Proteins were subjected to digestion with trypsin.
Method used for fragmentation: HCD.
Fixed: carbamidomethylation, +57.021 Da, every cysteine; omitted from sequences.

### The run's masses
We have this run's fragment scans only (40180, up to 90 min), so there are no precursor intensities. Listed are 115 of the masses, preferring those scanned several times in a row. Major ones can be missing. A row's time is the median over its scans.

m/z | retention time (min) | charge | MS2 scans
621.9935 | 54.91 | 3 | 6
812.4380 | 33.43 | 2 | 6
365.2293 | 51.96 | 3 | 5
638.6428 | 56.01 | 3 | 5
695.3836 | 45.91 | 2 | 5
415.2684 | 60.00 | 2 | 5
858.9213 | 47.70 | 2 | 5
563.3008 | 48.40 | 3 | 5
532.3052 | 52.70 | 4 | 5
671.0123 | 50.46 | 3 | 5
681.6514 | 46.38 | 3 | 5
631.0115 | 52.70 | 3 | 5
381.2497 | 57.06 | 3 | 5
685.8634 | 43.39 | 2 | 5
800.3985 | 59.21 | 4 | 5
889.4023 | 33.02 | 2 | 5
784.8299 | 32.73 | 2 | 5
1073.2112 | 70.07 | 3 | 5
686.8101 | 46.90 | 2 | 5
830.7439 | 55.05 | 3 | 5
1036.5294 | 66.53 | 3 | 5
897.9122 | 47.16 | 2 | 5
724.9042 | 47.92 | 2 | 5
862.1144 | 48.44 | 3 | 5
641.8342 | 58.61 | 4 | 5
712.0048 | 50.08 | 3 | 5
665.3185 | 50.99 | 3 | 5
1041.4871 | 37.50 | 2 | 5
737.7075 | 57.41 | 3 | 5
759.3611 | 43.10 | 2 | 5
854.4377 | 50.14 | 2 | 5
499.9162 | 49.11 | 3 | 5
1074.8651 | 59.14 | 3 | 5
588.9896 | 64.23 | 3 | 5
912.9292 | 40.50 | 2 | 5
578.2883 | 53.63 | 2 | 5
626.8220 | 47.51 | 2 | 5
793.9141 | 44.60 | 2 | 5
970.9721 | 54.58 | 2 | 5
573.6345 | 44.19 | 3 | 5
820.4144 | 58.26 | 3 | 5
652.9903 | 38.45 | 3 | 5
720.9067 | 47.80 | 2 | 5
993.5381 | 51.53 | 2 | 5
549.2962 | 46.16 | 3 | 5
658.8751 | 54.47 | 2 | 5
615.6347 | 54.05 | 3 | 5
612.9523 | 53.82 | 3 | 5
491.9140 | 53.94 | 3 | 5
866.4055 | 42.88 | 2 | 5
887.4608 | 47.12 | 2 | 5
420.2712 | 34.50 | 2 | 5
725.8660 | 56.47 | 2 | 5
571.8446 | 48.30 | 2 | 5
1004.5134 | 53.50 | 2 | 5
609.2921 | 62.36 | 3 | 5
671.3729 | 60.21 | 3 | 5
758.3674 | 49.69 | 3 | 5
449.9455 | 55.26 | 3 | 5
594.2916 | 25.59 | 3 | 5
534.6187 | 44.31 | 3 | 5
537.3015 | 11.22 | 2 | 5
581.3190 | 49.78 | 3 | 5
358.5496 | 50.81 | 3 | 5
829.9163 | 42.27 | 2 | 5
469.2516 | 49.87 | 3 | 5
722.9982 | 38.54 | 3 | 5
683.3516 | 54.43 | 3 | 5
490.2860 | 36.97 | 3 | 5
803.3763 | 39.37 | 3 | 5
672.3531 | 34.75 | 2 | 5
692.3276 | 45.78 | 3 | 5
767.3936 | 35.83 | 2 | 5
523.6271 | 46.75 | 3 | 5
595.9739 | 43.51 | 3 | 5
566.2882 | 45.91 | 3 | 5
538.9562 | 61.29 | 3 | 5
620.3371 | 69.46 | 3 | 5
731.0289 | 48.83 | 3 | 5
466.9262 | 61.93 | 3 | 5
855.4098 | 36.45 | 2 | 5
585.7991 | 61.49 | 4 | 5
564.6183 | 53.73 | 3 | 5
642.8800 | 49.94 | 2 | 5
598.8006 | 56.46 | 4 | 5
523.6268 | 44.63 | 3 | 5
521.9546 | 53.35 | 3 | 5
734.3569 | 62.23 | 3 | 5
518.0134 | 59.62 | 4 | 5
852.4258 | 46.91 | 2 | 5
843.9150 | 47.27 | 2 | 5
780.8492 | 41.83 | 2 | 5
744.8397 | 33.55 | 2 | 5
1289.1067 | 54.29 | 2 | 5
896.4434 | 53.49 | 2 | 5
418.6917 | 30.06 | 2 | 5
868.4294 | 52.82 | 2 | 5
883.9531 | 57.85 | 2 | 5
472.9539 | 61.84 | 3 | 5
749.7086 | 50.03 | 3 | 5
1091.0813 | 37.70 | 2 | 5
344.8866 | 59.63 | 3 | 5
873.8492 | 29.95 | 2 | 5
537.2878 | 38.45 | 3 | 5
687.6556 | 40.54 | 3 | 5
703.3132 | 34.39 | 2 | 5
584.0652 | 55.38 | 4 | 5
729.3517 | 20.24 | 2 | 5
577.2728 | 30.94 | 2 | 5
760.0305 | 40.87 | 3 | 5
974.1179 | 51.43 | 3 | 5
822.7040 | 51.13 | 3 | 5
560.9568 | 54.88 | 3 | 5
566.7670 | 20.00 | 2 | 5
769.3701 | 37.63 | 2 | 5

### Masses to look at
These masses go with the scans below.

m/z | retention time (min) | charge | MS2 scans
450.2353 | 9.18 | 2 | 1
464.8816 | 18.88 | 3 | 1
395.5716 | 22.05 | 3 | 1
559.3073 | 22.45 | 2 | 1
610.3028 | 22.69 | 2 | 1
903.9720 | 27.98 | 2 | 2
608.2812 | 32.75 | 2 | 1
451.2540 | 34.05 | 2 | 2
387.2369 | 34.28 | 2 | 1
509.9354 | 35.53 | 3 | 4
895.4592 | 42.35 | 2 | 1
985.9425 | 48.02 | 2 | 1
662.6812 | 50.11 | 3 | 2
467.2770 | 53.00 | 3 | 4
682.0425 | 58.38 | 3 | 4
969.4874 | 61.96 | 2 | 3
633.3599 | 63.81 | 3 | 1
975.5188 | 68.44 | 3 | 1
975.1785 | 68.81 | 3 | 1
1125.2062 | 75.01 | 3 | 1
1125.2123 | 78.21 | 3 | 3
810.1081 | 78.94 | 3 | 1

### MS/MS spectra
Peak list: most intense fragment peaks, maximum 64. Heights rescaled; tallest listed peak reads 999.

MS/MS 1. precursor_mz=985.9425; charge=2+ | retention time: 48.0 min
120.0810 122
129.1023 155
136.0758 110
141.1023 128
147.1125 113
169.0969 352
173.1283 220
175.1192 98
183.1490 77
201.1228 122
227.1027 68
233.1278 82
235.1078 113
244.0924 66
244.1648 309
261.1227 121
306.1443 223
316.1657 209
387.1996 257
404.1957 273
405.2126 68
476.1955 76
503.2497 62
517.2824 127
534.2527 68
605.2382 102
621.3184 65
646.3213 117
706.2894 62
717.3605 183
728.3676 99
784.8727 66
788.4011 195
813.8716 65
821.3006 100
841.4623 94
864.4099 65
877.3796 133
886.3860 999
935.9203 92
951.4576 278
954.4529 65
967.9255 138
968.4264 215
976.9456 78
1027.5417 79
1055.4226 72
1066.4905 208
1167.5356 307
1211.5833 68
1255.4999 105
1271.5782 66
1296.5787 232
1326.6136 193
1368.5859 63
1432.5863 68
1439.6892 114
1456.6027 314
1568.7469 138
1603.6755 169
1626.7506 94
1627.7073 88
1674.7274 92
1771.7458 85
Top hit: ENTPEEDEWLNNLPDR
Certainty: probable, 90%
Peak labels: 175.1192 (y1); 244.0924 (b2); 387.1996 (y3); 728.3676 (y6); 813.8716 (y13 2+); 841.4623 (y7); 864.4099 (y14 2+); 976.9456 (precursor-H2O 2+); 1027.5417 (y8); 1271.5782 (y10); 1626.7506 (y13)

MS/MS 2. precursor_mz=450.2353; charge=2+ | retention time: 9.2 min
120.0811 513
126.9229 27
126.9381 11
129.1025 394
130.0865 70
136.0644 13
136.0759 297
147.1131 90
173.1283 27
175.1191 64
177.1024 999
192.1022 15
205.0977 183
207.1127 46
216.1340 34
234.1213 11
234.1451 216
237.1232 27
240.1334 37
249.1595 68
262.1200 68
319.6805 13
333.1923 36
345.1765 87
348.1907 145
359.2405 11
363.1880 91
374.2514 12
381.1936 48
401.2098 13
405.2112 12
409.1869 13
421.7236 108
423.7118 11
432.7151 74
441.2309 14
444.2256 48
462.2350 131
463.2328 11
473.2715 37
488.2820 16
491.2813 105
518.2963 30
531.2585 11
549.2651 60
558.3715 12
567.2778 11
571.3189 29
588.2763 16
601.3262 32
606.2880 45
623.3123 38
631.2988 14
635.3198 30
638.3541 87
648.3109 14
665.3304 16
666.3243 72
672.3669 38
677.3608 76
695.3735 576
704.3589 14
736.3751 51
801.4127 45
Top hit: GFGFKESK
Certainty: secure, 99%
Peak labels: 120.0811 (imm. F); 129.1025 (y1-H2O); 130.0865 (y1-NH3); 147.1131 (y1); 177.1024 (a2); 205.0977 (b2); 216.1340 (y2-H2O); 234.1213 (a3); 234.1451 (y2); 262.1200 (b3); 319.6805 (y5 2+); 333.1923 (GFK internal); 345.1765 (y3-H2O); 348.1907 (y6 2+); 363.1880 (y3); 381.1936 (a4); 405.2112 (FKE internal); 409.1869 (b4); 421.7236 (y7 2+); 441.2309 (precursor-H2O 2+); 462.2350 (GFKE internal); 473.2715 (y4-H2O); 491.2813 (y4); 638.3541 (y5); 648.3109 (b6-H2O); 666.3243 (b6); 677.3608 (y6-H2O); 695.3735 (y6)

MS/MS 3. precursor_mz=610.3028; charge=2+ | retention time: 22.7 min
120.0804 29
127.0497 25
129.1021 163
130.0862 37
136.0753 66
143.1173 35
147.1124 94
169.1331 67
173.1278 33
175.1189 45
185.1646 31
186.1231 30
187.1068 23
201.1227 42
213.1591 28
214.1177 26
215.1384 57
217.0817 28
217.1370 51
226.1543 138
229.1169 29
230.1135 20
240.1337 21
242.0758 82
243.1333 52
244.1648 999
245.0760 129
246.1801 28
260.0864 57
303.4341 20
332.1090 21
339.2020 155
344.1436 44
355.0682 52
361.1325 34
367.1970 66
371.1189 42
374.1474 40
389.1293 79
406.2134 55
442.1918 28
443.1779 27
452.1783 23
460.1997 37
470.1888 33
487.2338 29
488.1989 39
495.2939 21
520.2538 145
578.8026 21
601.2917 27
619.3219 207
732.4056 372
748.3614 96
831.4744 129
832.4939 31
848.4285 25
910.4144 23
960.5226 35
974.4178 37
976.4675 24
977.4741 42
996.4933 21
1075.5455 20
Top hit: GSDEVIVNCVK
Certainty: secure, 99%
Peak labels: 127.0497 (b2-H2O); 129.1021 (y1-H2O); 130.0862 (y1-NH3); 147.1124 (y1); 242.0758 (b3-H2O); 246.1801 (y2); 260.0864 (b3); 332.1090 (SDE internal); 344.1436 (DEV internal); 361.1325 (a4); 371.1189 (b4-H2O); 374.1474 (VNC internal); 389.1293 (b4); 406.2134 (y3); 460.1997 (a5); 470.1888 (b5-H2O); 487.2338 (IVNC internal); 488.1989 (b5); 520.2538 (y4); 619.3219 (y5); 732.4056 (y6); 831.4744 (y7); 960.5226 (y8); 974.4178 (b9); 1075.5455 (y9)

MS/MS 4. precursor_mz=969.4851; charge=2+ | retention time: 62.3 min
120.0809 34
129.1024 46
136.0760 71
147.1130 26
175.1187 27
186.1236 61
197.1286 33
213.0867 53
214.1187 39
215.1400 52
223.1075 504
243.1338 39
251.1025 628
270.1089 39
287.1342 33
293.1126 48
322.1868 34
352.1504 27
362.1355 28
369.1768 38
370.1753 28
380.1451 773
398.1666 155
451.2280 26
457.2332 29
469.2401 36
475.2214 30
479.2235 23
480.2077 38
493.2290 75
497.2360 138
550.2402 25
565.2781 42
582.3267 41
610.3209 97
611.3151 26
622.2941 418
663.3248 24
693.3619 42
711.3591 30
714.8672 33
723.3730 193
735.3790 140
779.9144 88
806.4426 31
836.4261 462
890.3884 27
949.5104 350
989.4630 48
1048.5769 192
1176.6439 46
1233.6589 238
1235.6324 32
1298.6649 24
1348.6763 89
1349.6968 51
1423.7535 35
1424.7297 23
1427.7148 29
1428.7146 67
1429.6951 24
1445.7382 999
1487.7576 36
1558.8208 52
Top hit: none found

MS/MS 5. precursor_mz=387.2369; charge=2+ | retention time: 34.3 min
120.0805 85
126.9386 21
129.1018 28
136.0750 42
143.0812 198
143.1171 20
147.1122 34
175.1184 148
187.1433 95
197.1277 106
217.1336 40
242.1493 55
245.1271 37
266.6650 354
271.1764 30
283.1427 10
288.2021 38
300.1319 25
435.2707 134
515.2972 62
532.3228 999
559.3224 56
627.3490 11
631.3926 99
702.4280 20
Top hit: AAVFIPR
Certainty: uncertain, 50%
Next best: AAVFPIR (outside chance, 15%)
These differ by one swap of neighbours.
Peak labels, assuming the first: 120.0805 (imm. F); 143.0812 (b2); 175.1184 (y1); 242.1493 (b3); 266.6650 (y4 2+); 515.2972 (y4-NH3); 532.3228 (y4); 631.3926 (y5); 702.4280 (y6)

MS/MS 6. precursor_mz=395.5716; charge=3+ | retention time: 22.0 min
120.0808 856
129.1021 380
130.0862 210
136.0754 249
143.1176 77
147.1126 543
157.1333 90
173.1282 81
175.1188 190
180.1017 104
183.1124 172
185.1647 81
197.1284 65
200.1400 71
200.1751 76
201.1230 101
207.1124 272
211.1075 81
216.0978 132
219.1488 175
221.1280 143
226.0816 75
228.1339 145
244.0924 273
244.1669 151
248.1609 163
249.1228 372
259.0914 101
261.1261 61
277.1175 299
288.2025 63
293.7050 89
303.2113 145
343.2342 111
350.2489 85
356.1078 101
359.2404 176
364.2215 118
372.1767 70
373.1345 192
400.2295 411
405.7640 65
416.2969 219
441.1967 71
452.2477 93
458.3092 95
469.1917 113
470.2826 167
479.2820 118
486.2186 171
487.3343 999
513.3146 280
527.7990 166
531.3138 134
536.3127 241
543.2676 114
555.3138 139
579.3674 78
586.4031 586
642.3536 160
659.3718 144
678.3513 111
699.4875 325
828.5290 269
Top hit: QDLELGLKLR
Certainty: probable, 95%
Peak labels: 175.1188 (y1); 200.1400 (y3-NH3 2+); 216.0978 (a2); 226.0816 (b2-H2O); 244.0924 (b2); 288.2025 (y2); 293.7050 (y5 2+); 350.2489 (y6 2+); 405.7640 (y7-H2O 2+); 416.2969 (y3); 469.1917 (b4-NH3); 486.2186 (b4); 586.4031 (y5); 699.4875 (y6); 828.5290 (y7)

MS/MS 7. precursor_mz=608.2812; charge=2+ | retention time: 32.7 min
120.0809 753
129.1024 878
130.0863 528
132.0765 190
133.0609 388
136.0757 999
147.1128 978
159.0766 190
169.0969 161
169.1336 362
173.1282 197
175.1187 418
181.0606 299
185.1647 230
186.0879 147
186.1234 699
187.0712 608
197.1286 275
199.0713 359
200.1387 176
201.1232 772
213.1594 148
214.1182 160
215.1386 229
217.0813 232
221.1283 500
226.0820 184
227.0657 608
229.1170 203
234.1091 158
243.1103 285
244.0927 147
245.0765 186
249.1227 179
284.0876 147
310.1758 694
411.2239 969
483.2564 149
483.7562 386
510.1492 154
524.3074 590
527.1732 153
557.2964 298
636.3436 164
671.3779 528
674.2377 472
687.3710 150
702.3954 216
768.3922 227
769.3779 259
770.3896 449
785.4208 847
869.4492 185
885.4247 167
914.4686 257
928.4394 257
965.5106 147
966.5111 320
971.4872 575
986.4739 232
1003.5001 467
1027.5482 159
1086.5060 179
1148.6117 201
Top hit: EDGENFLTYK
Certainty: secure, 99%
Peak labels: 120.0809 (imm. F); 129.1024 (y1-H2O); 130.0863 (y1-NH3); 136.0757 (imm. Y); 147.1128 (y1); 159.0766 (GE-CO internal); 187.0712 (GE internal); 197.1286 (LT-H2O internal); 215.1386 (LT internal); 217.0813 (a2); 226.0820 (EN-H2O internal); 227.0657 (b2-H2O); 244.0927 (EN internal); 245.0765 (b2); 284.0876 (b3-H2O); 310.1758 (y2); 411.2239 (y3); 524.3074 (y4); 527.1732 (b5-H2O); 671.3779 (y5); 674.2377 (b6-H2O); 768.3922 (y6-NH3); 785.4208 (y6); 914.4686 (y7); 971.4872 (y8); 1086.5060 (y9)

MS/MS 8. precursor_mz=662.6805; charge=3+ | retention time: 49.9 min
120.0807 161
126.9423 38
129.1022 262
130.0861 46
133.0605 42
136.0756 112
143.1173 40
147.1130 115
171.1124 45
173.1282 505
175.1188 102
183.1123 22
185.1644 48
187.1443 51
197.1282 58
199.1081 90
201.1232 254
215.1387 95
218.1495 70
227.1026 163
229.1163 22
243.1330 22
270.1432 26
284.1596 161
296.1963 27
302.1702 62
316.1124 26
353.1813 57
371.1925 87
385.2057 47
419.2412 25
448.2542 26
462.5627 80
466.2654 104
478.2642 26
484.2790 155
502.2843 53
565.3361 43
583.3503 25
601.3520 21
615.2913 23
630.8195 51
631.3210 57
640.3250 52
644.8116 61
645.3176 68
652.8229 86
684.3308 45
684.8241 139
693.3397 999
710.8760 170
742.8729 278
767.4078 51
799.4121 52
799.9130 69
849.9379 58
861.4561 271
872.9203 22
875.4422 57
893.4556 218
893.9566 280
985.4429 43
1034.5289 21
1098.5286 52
Top hit: TVSTLVPPSPGM[Oxidation]NNRPFR
Certainty: probable, 90%
Peak labels: 120.0807 (imm. F); 173.1282 (a2); 175.1188 (y1); 183.1123 (b2-H2O); 187.1443 (TL-CO internal); 197.1282 (VP internal); 201.1232 (b2); 215.1387 (TL internal); 270.1432 (b3-H2O); 284.1596 (STL-H2O internal); 302.1702 (STL internal); 371.1925 (b4-H2O); 419.2412 (y3); 484.2790 (b5-H2O); 502.2843 (b5); 583.3503 (b6-H2O); 601.3520 (b6); 644.8116 (y11 2+); 645.3176 (y11 2+ M+1); 684.3308 (y12-H2O 2+); 684.8241 (y12-NH3 2+); 693.3397 (y12 2+); 710.8760 (y13-CH4SO 2+); 742.8729 (y13 2+); 799.4121 (y14 2+); 799.9130 (y14 2+ M+1); 849.9379 (y15 2+); 861.4561 (y16-CH4SO 2+); 893.4556 (y16 2+); 893.9566 (y16 2+ M+1)

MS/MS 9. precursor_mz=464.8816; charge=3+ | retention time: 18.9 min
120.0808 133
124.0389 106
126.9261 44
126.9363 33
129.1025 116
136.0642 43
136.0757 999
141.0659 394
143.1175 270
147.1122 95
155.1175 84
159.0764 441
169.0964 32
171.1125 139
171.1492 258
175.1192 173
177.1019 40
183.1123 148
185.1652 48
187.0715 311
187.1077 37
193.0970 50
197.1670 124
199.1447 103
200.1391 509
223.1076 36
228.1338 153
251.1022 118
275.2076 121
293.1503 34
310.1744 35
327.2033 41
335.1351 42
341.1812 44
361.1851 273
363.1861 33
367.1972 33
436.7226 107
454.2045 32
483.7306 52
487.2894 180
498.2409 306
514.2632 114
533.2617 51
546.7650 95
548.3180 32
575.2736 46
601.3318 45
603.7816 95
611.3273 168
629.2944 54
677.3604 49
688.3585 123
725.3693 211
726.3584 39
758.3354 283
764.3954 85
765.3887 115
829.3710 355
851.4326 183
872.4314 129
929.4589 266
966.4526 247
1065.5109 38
Top hit: GEGGYGFNLHGER
Certainty: secure, 99%
Peak labels: 120.0808 (imm. F); 136.0757 (imm. Y); 159.0764 (a2); 175.1192 (y1); 187.0715 (b2); 335.1351 (GGYG internal); 361.1851 (y3); 363.1861 (y6 2+); 436.7226 (y7 2+); 498.2409 (y4); 546.7650 (y9 2+); 575.2736 (y10 2+); 603.7816 (y11 2+); 611.3273 (y5); 725.3693 (y6); 872.4314 (y7); 929.4589 (y8)
Further peaks fit a co-eluting peptide: NLVVDYSNPDKK/3 at m/z 464.58, with 147.1122 (y1); 228.1338 (b2); 275.2076 (y2); 327.2033 (b3); 487.2894 (y4); 601.3318 (y5); 688.3585 (y6); 966.4526 (y8)

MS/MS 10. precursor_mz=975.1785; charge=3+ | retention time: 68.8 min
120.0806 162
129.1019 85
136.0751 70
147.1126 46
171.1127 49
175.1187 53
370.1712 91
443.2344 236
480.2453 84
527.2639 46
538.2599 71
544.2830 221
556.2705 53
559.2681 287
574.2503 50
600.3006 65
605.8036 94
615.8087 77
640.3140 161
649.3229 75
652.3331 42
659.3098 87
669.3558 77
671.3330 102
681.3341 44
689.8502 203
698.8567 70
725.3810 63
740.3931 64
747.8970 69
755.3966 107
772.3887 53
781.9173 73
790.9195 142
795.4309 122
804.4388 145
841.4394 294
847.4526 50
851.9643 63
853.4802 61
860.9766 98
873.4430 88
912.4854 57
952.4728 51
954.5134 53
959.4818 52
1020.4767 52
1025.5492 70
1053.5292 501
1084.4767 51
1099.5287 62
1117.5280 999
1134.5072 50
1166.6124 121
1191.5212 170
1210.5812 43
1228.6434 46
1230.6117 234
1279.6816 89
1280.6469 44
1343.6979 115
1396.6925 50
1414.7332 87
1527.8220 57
Top hit: GLADEKGGLPSNASVLAILPM[Oxidation]TLDTPGNR
Certainty: secure, 99%
Peak labels: 171.1127 (b2); 175.1187 (y1); 370.1712 (PSNA internal); 443.2344 (y4); 544.2830 (y5); 556.2705 (PSNASV internal); 559.2681 (y10 2+); 574.2503 (PM[Oxidation]TLD internal); 605.8036 (b13 2+); 615.8087 (y11 2+); 640.3140 (b14-H2O 2+); 649.3229 (b14 2+); 659.3098 (y6); 671.3330 (b7); 689.8502 (b15-H2O 2+); 698.8567 (b15 2+); 755.3966 (b16 2+); 772.3887 (y7); 781.9173 (b17-H2O 2+); 790.9195 (b17 2+); 841.4394 (b9); 847.4526 (b18 2+); 873.4430 (y8); 1020.4767 (y9); 1053.5292 (y10-CH4SO); 1099.5287 (y10-H2O); 1117.5280 (y10); 1166.6124 (y11-CH4SO); 1230.6117 (y11); 1343.6979 (y12); 1396.6925 (b15); 1414.7332 (y13); 1527.8220 (y14)

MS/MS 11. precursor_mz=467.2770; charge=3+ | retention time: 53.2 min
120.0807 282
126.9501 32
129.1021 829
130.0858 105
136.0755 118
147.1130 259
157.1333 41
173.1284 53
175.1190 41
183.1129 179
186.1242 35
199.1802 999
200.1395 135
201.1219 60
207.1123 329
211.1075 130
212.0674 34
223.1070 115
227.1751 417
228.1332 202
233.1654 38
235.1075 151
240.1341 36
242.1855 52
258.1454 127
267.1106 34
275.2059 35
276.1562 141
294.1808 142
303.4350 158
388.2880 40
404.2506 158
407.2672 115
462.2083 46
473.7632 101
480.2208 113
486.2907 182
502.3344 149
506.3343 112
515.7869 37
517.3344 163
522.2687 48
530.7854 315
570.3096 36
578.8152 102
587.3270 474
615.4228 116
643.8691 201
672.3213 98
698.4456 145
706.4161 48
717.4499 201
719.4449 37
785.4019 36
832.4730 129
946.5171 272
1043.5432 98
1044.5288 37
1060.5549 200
Top hit: ILLNNDSLLKEK
Certainty: secure, 99%
Peak labels: 129.1021 (y1-H2O); 130.0858 (y1-NH3); 147.1130 (y1); 173.1284 (SL-CO internal); 183.1129 (SL-H2O internal); 199.1802 (a2); 200.1395 (LN-CO internal); 201.1219 (SL internal); 227.1751 (b2); 228.1332 (LN internal); 242.1855 (LK internal); 258.1454 (y2-H2O); 276.1562 (y2); 404.2506 (y3); 473.7632 (y8 2+); 517.3344 (y4); 522.2687 (y9-NH3 2+); 530.7854 (y9 2+); 578.8152 (y10-NH3 2+); 587.3270 (y10 2+); 643.8691 (y11 2+); 717.4499 (y6); 832.4730 (y7); 946.5171 (y8); 1043.5432 (y9-NH3); 1060.5549 (y9)

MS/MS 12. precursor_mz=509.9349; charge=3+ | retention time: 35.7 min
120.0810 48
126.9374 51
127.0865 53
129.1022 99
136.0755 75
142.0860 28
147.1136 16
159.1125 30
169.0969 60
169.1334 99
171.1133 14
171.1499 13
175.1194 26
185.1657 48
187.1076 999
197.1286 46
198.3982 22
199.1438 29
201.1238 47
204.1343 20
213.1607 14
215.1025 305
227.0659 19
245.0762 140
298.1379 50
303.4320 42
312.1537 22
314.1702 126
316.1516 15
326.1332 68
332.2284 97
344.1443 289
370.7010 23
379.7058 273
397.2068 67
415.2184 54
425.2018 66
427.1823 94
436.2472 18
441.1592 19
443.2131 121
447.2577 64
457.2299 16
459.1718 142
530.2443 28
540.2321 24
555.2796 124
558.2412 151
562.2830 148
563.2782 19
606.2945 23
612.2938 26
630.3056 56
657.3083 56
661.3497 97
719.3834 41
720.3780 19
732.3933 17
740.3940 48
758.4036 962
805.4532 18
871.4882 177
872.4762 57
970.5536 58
Top hit: no confident match

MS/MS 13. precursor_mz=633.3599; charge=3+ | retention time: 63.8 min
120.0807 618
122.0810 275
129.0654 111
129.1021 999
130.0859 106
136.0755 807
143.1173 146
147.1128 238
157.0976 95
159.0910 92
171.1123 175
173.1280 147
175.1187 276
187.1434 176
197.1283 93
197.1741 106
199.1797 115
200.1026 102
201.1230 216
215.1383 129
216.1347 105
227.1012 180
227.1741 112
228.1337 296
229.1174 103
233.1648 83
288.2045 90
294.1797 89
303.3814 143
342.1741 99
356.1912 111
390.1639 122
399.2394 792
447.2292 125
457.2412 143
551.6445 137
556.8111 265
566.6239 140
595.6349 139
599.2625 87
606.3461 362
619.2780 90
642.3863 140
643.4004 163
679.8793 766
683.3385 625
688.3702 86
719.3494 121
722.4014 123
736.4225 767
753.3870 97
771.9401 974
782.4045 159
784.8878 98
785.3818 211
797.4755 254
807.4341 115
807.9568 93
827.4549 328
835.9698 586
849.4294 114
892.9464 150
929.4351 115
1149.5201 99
Top hit: AGVQALFVTVDAPQLGRR
Certainty: secure, 99%
Peak labels: 120.0807 (imm. F); 129.0654 (b2); 129.1021 (GV-CO internal); 143.1173 (LG-CO internal); 157.0976 (GV internal); 171.1123 (LG internal); 173.1280 (VT-CO internal); 175.1187 (y1); 200.1026 (QA internal); 201.1230 (VT internal); 228.1337 (b3); 356.1912 (b4); 399.2394 (y7 2+); 556.8111 (y10 2+); 606.3461 (y11 2+); 679.8793 (y12 2+); 736.4225 (y13 2+); 771.9401 (y14 2+); 797.4755 (y7); 827.4549 (y15-NH3 2+); 835.9698 (y15 2+)

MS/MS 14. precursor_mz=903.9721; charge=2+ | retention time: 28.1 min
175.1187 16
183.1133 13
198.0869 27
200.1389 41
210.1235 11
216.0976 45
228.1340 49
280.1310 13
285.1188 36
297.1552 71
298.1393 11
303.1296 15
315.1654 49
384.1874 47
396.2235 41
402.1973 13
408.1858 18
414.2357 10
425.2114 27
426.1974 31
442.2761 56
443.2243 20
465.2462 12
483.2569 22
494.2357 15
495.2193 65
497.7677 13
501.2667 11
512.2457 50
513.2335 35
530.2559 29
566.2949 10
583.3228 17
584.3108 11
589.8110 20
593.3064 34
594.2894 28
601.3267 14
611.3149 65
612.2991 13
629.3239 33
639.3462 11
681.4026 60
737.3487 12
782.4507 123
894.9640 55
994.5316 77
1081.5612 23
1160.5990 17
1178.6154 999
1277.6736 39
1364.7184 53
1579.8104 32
Top hit: QVSQSVPSPDTPAAPVAR
Certainty: secure, 99%
Peak labels: 175.1187 (y1); 198.0869 (SQ-H2O internal); 200.1389 (a2); 210.1235 (b2-H2O); 216.0976 (SQ internal); 228.1340 (b2); 285.1188 (SQS-H2O internal); 297.1552 (b3-H2O); 298.1393 (b3-NH3); 303.1296 (SQS internal); 315.1654 (b3); 402.1973 (VSQS internal); 425.2114 (b4-H2O); 426.1974 (b4-NH3); 442.2761 (y4); 443.2243 (b4); 497.7677 (y10 2+); 512.2457 (b5-H2O); 513.2335 (b5-NH3); 530.2559 (b5); 589.8110 (y12 2+); 601.3267 (a6); 611.3149 (b6-H2O); 612.2991 (b6-NH3); 629.3239 (b6); 639.3462 (y13 2+); 681.4026 (y7); 782.4507 (y8); 894.9640 (precursor-H2O 2+); 994.5316 (y10); 1081.5612 (y11); 1160.5990 (y12-H2O); 1178.6154 (y12); 1277.6736 (y13); 1364.7184 (y14); 1579.8104 (y16)

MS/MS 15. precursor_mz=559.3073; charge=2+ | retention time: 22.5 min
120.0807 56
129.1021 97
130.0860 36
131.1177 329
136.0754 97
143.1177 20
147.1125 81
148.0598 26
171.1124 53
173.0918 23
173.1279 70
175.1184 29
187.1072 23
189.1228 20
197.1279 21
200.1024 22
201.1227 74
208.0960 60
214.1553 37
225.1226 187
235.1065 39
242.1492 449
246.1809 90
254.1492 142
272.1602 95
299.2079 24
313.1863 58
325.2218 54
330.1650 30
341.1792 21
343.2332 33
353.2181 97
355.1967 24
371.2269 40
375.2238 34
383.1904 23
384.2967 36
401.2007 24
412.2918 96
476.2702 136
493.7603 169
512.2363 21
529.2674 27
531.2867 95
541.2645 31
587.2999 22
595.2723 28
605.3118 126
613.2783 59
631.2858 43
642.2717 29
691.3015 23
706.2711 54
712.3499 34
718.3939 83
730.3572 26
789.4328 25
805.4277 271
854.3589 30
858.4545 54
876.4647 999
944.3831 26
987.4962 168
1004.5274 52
Top hit: LQASLEETVK
Certainty: secure, 98%
Peak labels: 129.1021 (y1-H2O); 130.0860 (y1-NH3); 147.1125 (y1); 173.1279 (SL-CO internal); 200.1024 (QA internal); 201.1227 (SL internal); 214.1553 (a2); 225.1226 (b2-NH3); 242.1492 (b2); 246.1809 (y2); 254.1492 (ASL-H2O internal); 272.1602 (ASL internal); 313.1863 (b3); 330.1650 (SLE internal); 383.1904 (b4-NH3); 401.2007 (ASLE internal); 476.2702 (y4); 493.7603 (y9-H2O 2+); 587.2999 (y5-H2O); 605.3118 (y5); 718.3939 (y6); 805.4277 (y7); 858.4545 (y8-H2O); 876.4647 (y8); 987.4962 (y9-NH3); 1004.5274 (y9)

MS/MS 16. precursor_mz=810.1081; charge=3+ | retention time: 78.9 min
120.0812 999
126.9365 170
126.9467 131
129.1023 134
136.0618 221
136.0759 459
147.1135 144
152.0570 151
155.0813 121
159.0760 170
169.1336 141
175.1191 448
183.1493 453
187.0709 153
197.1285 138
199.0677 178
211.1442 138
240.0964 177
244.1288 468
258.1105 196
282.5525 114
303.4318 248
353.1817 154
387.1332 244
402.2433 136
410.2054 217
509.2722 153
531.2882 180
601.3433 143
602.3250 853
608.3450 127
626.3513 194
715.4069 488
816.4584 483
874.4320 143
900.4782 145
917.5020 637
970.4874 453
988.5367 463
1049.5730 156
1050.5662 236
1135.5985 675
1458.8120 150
Top hit: EQIGVVSQEPILFATTIAENIR
Certainty: secure, 99%
Peak labels: 120.0812 (imm. F); 175.1191 (y1); 183.1493 (PI-CO internal); 211.1442 (PI internal); 240.0964 (b2-H2O); 258.1105 (b2); 353.1817 (b3-H2O); 402.2433 (y3); 410.2054 (b4-H2O); 509.2722 (b5-H2O); 531.2882 (y4); 602.3250 (y5); 608.3450 (b6-H2O); 626.3513 (b6); 715.4069 (y6); 816.4584 (y7); 900.4782 (y8-NH3); 917.5020 (y8); 970.4874 (b9); 988.5367 (y9); 1135.5985 (y10); 1458.8120 (y13)

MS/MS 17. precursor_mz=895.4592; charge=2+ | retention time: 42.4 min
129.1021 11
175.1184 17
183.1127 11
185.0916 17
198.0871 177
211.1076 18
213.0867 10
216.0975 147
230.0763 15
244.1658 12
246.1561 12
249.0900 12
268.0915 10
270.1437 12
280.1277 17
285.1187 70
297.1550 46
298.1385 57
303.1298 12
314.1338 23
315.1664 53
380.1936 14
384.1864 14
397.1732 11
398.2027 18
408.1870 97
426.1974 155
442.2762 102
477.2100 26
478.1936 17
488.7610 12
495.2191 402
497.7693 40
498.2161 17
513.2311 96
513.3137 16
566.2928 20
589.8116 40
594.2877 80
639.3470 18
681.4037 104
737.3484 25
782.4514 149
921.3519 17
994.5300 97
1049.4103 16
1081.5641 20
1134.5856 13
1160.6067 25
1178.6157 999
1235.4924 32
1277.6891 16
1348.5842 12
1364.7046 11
Compared with scan 14, the neutral mass is about 17.03 Da lighter. Recurring here: scan 14's y10, y10 2+, y11, y12, y12 2+, y13, y13 2+ and y14. Moved by the same mass: scan 14's b2 to 211.1076, b3 to 298.1385, b4 to 426.1974, b5 to 513.2311.
Top hit: [Gln->pyro-Glu]-QVSQSVPSPDTPAAPVAR
Certainty: secure, 99%
Peak labels: 175.1184 (y1); 183.1127 (a2); 185.0916 (PS internal); 198.0871 (SQ-H2O internal); 211.1076 (b2); 213.0867 (PD internal); 216.0975 (SQ internal); 246.1561 (y2); 270.1437 (a3); 280.1277 (b3-H2O); 285.1187 (SQS-H2O internal); 297.1550 (VSQ-H2O internal); 298.1385 (b3); 303.1298 (SQS internal); 314.1338 (PDT internal); 315.1664 (VSQ internal); 397.1732 (PSPD internal); 398.2027 (a4); 408.1870 (b4-H2O); 426.1974 (b4); 442.2762 (y4); 488.7610 (y10-H2O 2+); 495.2191 (b5-H2O); 497.7693 (y10 2+); 498.2161 (PSPDT internal); 513.2311 (b5); 513.3137 (y5); 589.8116 (y12 2+); 594.2877 (b6-H2O); 639.3470 (y13 2+); 681.4037 (y7); 782.4514 (y8); 994.5300 (y10); 1081.5641 (y11); 1160.6067 (y12-H2O); 1178.6157 (y12); 1277.6891 (y13); 1364.7046 (y14)

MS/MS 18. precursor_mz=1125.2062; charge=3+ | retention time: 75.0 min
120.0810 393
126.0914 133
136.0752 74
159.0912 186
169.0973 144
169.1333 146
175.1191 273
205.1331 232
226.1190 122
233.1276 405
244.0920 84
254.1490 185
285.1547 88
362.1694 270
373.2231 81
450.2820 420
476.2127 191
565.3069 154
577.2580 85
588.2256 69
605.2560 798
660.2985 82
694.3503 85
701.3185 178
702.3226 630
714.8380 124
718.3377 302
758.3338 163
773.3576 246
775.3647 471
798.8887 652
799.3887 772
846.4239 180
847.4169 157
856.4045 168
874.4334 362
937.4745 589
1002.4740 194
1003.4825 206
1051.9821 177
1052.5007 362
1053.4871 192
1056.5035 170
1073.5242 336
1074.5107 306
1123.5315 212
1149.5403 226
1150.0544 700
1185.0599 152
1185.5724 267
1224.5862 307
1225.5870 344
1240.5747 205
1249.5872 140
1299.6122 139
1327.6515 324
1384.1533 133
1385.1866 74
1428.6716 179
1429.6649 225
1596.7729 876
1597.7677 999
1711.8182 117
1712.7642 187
Top hit: AFEEELGVQAPVGFWDPVGYTRDGDLETFK via the M+1 peak
Certainty: uncertain, 60%
Peak labels: 120.0810 (imm. F); 136.0752 (imm. Y); 159.0912 (imm. W); 254.1490 (PVG internal); 285.1547 (GVQ internal); 588.2256 (b5-H2O); 701.3185 (b6-H2O); 702.3226 (PVGFWD internal); 758.3338 (b7-H2O); 799.3887 (y14 2+); 1003.4825 (b9); 1051.9821 (y18 2+); 1056.5035 (b10-H2O); 1074.5107 (b10); 1150.0544 (y20 2+); 1185.5724 (y21 2+); 1240.5747 (y22-H2O 2+); 1249.5872 (y22 2+); 1327.6515 (b13); 1597.7677 (y14)

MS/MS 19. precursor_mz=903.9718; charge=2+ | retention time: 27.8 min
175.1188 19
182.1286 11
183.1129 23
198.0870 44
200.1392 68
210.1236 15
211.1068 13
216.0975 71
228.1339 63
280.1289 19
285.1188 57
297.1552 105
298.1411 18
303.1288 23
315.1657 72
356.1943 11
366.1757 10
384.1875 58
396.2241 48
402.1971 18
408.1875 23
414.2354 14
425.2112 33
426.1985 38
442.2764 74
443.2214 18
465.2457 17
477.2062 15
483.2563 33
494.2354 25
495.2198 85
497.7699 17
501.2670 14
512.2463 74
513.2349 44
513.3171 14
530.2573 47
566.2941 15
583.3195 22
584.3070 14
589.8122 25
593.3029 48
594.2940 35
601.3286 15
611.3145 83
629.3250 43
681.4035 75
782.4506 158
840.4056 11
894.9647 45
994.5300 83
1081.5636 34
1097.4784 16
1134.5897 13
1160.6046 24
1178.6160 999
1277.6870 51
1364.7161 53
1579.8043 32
The same precursor as scan 14 and at about the same time. Shared peaks include that scan's y10, y10 2+, y11, y12, y12 2+, y13, y14 and y16.
Top hit: QVSQSVPSPDTPAAPVAR
Certainty: secure, 99%
Peak labels: 175.1188 (y1); 198.0870 (SQ-H2O internal); 200.1392 (a2); 210.1236 (b2-H2O); 211.1068 (b2-NH3); 216.0975 (SQ internal); 228.1339 (b2); 285.1188 (SQS-H2O internal); 297.1552 (b3-H2O); 298.1411 (b3-NH3); 303.1288 (SQS internal); 315.1657 (b3); 402.1971 (VSQS internal); 425.2112 (b4-H2O); 426.1985 (b4-NH3); 442.2764 (y4); 443.2214 (b4); 497.7699 (y10 2+); 512.2463 (b5-H2O); 513.2349 (b5-NH3); 513.3171 (y5); 530.2573 (b5); 589.8122 (y12 2+); 601.3286 (a6); 611.3145 (b6-H2O); 629.3250 (b6); 681.4035 (y7); 782.4506 (y8); 894.9647 (precursor-H2O 2+); 994.5300 (y10); 1081.5636 (y11); 1160.6046 (y12-H2O); 1178.6160 (y12); 1277.6870 (y13); 1364.7161 (y14); 1579.8043 (y16)

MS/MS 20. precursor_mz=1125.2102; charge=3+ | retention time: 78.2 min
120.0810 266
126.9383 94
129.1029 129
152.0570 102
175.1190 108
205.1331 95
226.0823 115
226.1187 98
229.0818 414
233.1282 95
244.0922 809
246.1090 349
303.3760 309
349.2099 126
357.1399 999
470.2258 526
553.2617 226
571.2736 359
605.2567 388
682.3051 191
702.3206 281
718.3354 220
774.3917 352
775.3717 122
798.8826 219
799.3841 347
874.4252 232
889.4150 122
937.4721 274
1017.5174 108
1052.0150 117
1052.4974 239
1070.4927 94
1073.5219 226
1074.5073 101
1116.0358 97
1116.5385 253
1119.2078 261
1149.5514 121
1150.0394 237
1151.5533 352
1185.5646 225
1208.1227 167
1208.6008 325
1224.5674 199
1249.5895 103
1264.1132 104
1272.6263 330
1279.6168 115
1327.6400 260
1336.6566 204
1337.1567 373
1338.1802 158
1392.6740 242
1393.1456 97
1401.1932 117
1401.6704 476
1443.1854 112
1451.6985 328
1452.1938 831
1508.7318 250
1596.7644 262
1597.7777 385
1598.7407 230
Top hit: AFEEELGVQAPVGFWDPVGYTRDGDLETFK via the M+1 peak
Certainty: uncertain, 60%
Peak labels: 120.0810 (imm. F); 129.1029 (y1-H2O); 799.3841 (y14 2+); 1052.0150 (y18 2+); 1074.5073 (b10); 1119.2078 (precursor-NH3 3+); 1150.0394 (y20 2+); 1185.5646 (y21 2+); 1249.5895 (y22 2+); 1327.6400 (b13); 1401.6704 (y12); 1597.7777 (y14)

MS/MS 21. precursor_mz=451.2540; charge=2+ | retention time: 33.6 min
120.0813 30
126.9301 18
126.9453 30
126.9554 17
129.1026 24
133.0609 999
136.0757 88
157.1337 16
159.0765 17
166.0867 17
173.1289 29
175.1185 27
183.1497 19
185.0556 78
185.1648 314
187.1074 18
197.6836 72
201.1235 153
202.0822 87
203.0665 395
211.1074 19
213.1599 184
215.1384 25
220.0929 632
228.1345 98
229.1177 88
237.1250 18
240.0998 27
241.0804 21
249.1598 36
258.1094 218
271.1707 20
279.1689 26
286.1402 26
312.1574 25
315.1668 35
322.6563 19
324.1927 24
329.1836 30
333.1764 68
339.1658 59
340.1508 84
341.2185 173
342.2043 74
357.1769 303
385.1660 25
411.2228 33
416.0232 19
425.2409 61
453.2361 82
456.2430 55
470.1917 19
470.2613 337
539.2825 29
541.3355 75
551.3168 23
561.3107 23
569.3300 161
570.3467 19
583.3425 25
Top hit: LVQEVLSN
Certainty: secure, 99%
Peak labels: 133.0609 (y1); 173.1289 (LS-CO internal); 185.1648 (a2); 201.1235 (LS internal); 202.0822 (y2-H2O); 203.0665 (y2-NH3); 211.1074 (EV-H2O internal); 213.1599 (b2); 220.0929 (y2); 228.1345 (VQ internal); 229.1177 (EV internal); 240.0998 (QE-H2O internal); 258.1094 (QE internal); 315.1668 (y3-H2O); 324.1927 (b3-NH3); 333.1764 (y3); 339.1658 (VQE-H2O internal); 341.2185 (b3); 342.2043 (EVL internal); 357.1769 (VQE internal); 453.2361 (b4-NH3); 456.2430 (VQEV internal); 470.2613 (b4); 541.3355 (a5); 551.3168 (b5-H2O); 569.3300 (b5)

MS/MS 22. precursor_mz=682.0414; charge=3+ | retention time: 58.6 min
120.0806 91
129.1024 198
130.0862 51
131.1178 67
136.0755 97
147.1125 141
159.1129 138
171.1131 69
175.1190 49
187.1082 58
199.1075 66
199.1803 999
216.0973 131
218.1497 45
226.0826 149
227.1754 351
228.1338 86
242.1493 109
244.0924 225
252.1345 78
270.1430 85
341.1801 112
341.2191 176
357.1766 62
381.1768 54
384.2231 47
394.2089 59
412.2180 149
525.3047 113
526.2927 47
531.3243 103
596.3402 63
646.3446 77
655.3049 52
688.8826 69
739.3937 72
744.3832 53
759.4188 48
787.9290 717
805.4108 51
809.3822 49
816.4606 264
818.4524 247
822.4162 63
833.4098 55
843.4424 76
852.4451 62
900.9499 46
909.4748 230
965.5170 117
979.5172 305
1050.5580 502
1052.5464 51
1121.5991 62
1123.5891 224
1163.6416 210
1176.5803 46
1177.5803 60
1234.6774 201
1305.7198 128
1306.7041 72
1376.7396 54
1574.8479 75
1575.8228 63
Top hit: IINEPTAAAIAYGLDKNAAK
Certainty: secure, 99%
Peak labels: 129.1024 (y1-H2O); 130.0862 (y1-NH3); 136.0755 (imm. Y); 147.1125 (y1); 171.1131 (GL internal); 199.1075 (PT internal); 199.1803 (a2); 216.0973 (NE-CO internal); 218.1497 (y2); 226.0826 (NE-H2O internal); 227.1754 (b2); 228.1338 (IN internal); 244.0924 (NE internal); 252.1345 (PTA-H2O internal); 270.1430 (PTA internal); 341.1801 (PTAA internal); 341.2191 (b3); 357.1766 (INE internal); 412.2180 (PTAAA internal); 525.3047 (PTAAAI internal); 531.3243 (y5); 646.3446 (y6); 688.8826 (y14 2+); 739.3937 (b7); 787.9290 (y16 2+); 816.4606 (y8); 843.4424 (y17-H2O 2+); 852.4451 (y17 2+); 900.9499 (y18-NH3 2+); 909.4748 (y18 2+); 979.5172 (y9); 1050.5580 (y10); 1163.6416 (y11); 1234.6774 (y12); 1305.7198 (y13); 1376.7396 (y14); 1574.8479 (y16)

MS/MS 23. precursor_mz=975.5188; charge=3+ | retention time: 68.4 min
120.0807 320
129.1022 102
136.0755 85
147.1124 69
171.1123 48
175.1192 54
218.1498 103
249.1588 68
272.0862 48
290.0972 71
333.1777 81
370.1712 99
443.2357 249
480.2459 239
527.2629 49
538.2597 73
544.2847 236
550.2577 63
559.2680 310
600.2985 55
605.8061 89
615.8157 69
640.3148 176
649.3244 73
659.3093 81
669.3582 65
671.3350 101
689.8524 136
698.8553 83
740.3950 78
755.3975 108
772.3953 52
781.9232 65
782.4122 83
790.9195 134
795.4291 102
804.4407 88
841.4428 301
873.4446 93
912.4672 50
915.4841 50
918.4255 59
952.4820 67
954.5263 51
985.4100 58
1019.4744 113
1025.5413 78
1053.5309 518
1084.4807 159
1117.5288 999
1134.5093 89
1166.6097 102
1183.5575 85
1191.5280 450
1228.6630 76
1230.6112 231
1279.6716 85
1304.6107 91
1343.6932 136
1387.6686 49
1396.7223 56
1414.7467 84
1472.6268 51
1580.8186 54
Top hit: GLADEKGGLPSNASVLAILPM[Oxidation]TLDTPGNR via the M+1 peak
Certainty: probable, 95%
Peak labels: 171.1123 (b2); 175.1192 (y1); 370.1712 (PSNA internal); 443.2357 (y4); 527.2629 (y5-NH3); 544.2847 (y5); 550.2577 (y10-H2O 2+); 559.2680 (y10 2+); 605.8061 (b13 2+); 615.8157 (y11 2+); 640.3148 (b14-H2O 2+); 649.3244 (b14 2+); 659.3093 (y6); 671.3350 (b7); 689.8524 (b15-H2O 2+); 698.8553 (b15 2+); 755.3975 (b16 2+); 772.3953 (y7); 782.4122 (b17-NH3 2+); 790.9195 (b17 2+); 841.4428 (b9); 873.4446 (y8); 1053.5309 (y10-CH4SO); 1117.5288 (y10); 1166.6097 (y11-CH4SO); 1230.6112 (y11); 1343.6932 (y12); 1396.7223 (b15); 1414.7467 (y13); 1580.8186 (b17)

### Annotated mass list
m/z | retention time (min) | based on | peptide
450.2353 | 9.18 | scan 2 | GFGFKESK
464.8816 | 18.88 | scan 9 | GEGGYGFNLHGER
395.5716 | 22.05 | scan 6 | QDLELGLKLR
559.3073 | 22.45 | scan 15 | LQASLEETVK
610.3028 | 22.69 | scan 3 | GSDEVIVNCVK
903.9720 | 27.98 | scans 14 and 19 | QVSQSVPSPDTPAAPVAR
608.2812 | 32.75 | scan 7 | EDGENFLTYK
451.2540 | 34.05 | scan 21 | LVQEVLSN
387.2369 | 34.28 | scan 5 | AAVFIPR (only a guess)
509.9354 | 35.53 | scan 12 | unknown
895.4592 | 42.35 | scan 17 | [Gln->pyro-Glu]-QVSQSVPSPDTPAAPVAR
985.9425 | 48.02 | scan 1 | ENTPEEDEWLNNLPDR
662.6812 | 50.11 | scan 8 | TVSTLVPPSPGM[Oxidation]NNRPFR
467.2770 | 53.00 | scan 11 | ILLNNDSLLKEK
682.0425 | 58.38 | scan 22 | IINEPTAAAIAYGLDKNAAK
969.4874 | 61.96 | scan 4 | unknown
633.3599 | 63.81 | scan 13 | AGVQALFVTVDAPQLGRR
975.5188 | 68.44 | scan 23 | GLADEKGGLPSNASVLAILPM[Oxidation]TLDTPGNR via the M+1 peak
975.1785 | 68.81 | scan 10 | GLADEKGGLPSNASVLAILPM[Oxidation]TLDTPGNR
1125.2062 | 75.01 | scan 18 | AFEEELGVQAPVGFWDPVGYTRDGDLETFK via the M+1 peak (uncertain)
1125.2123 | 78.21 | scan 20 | AFEEELGVQAPVGFWDPVGYTRDGDLETFK via the M+1 peak (uncertain)
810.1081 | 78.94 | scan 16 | EQIGVVSQEPILFATTIAENIR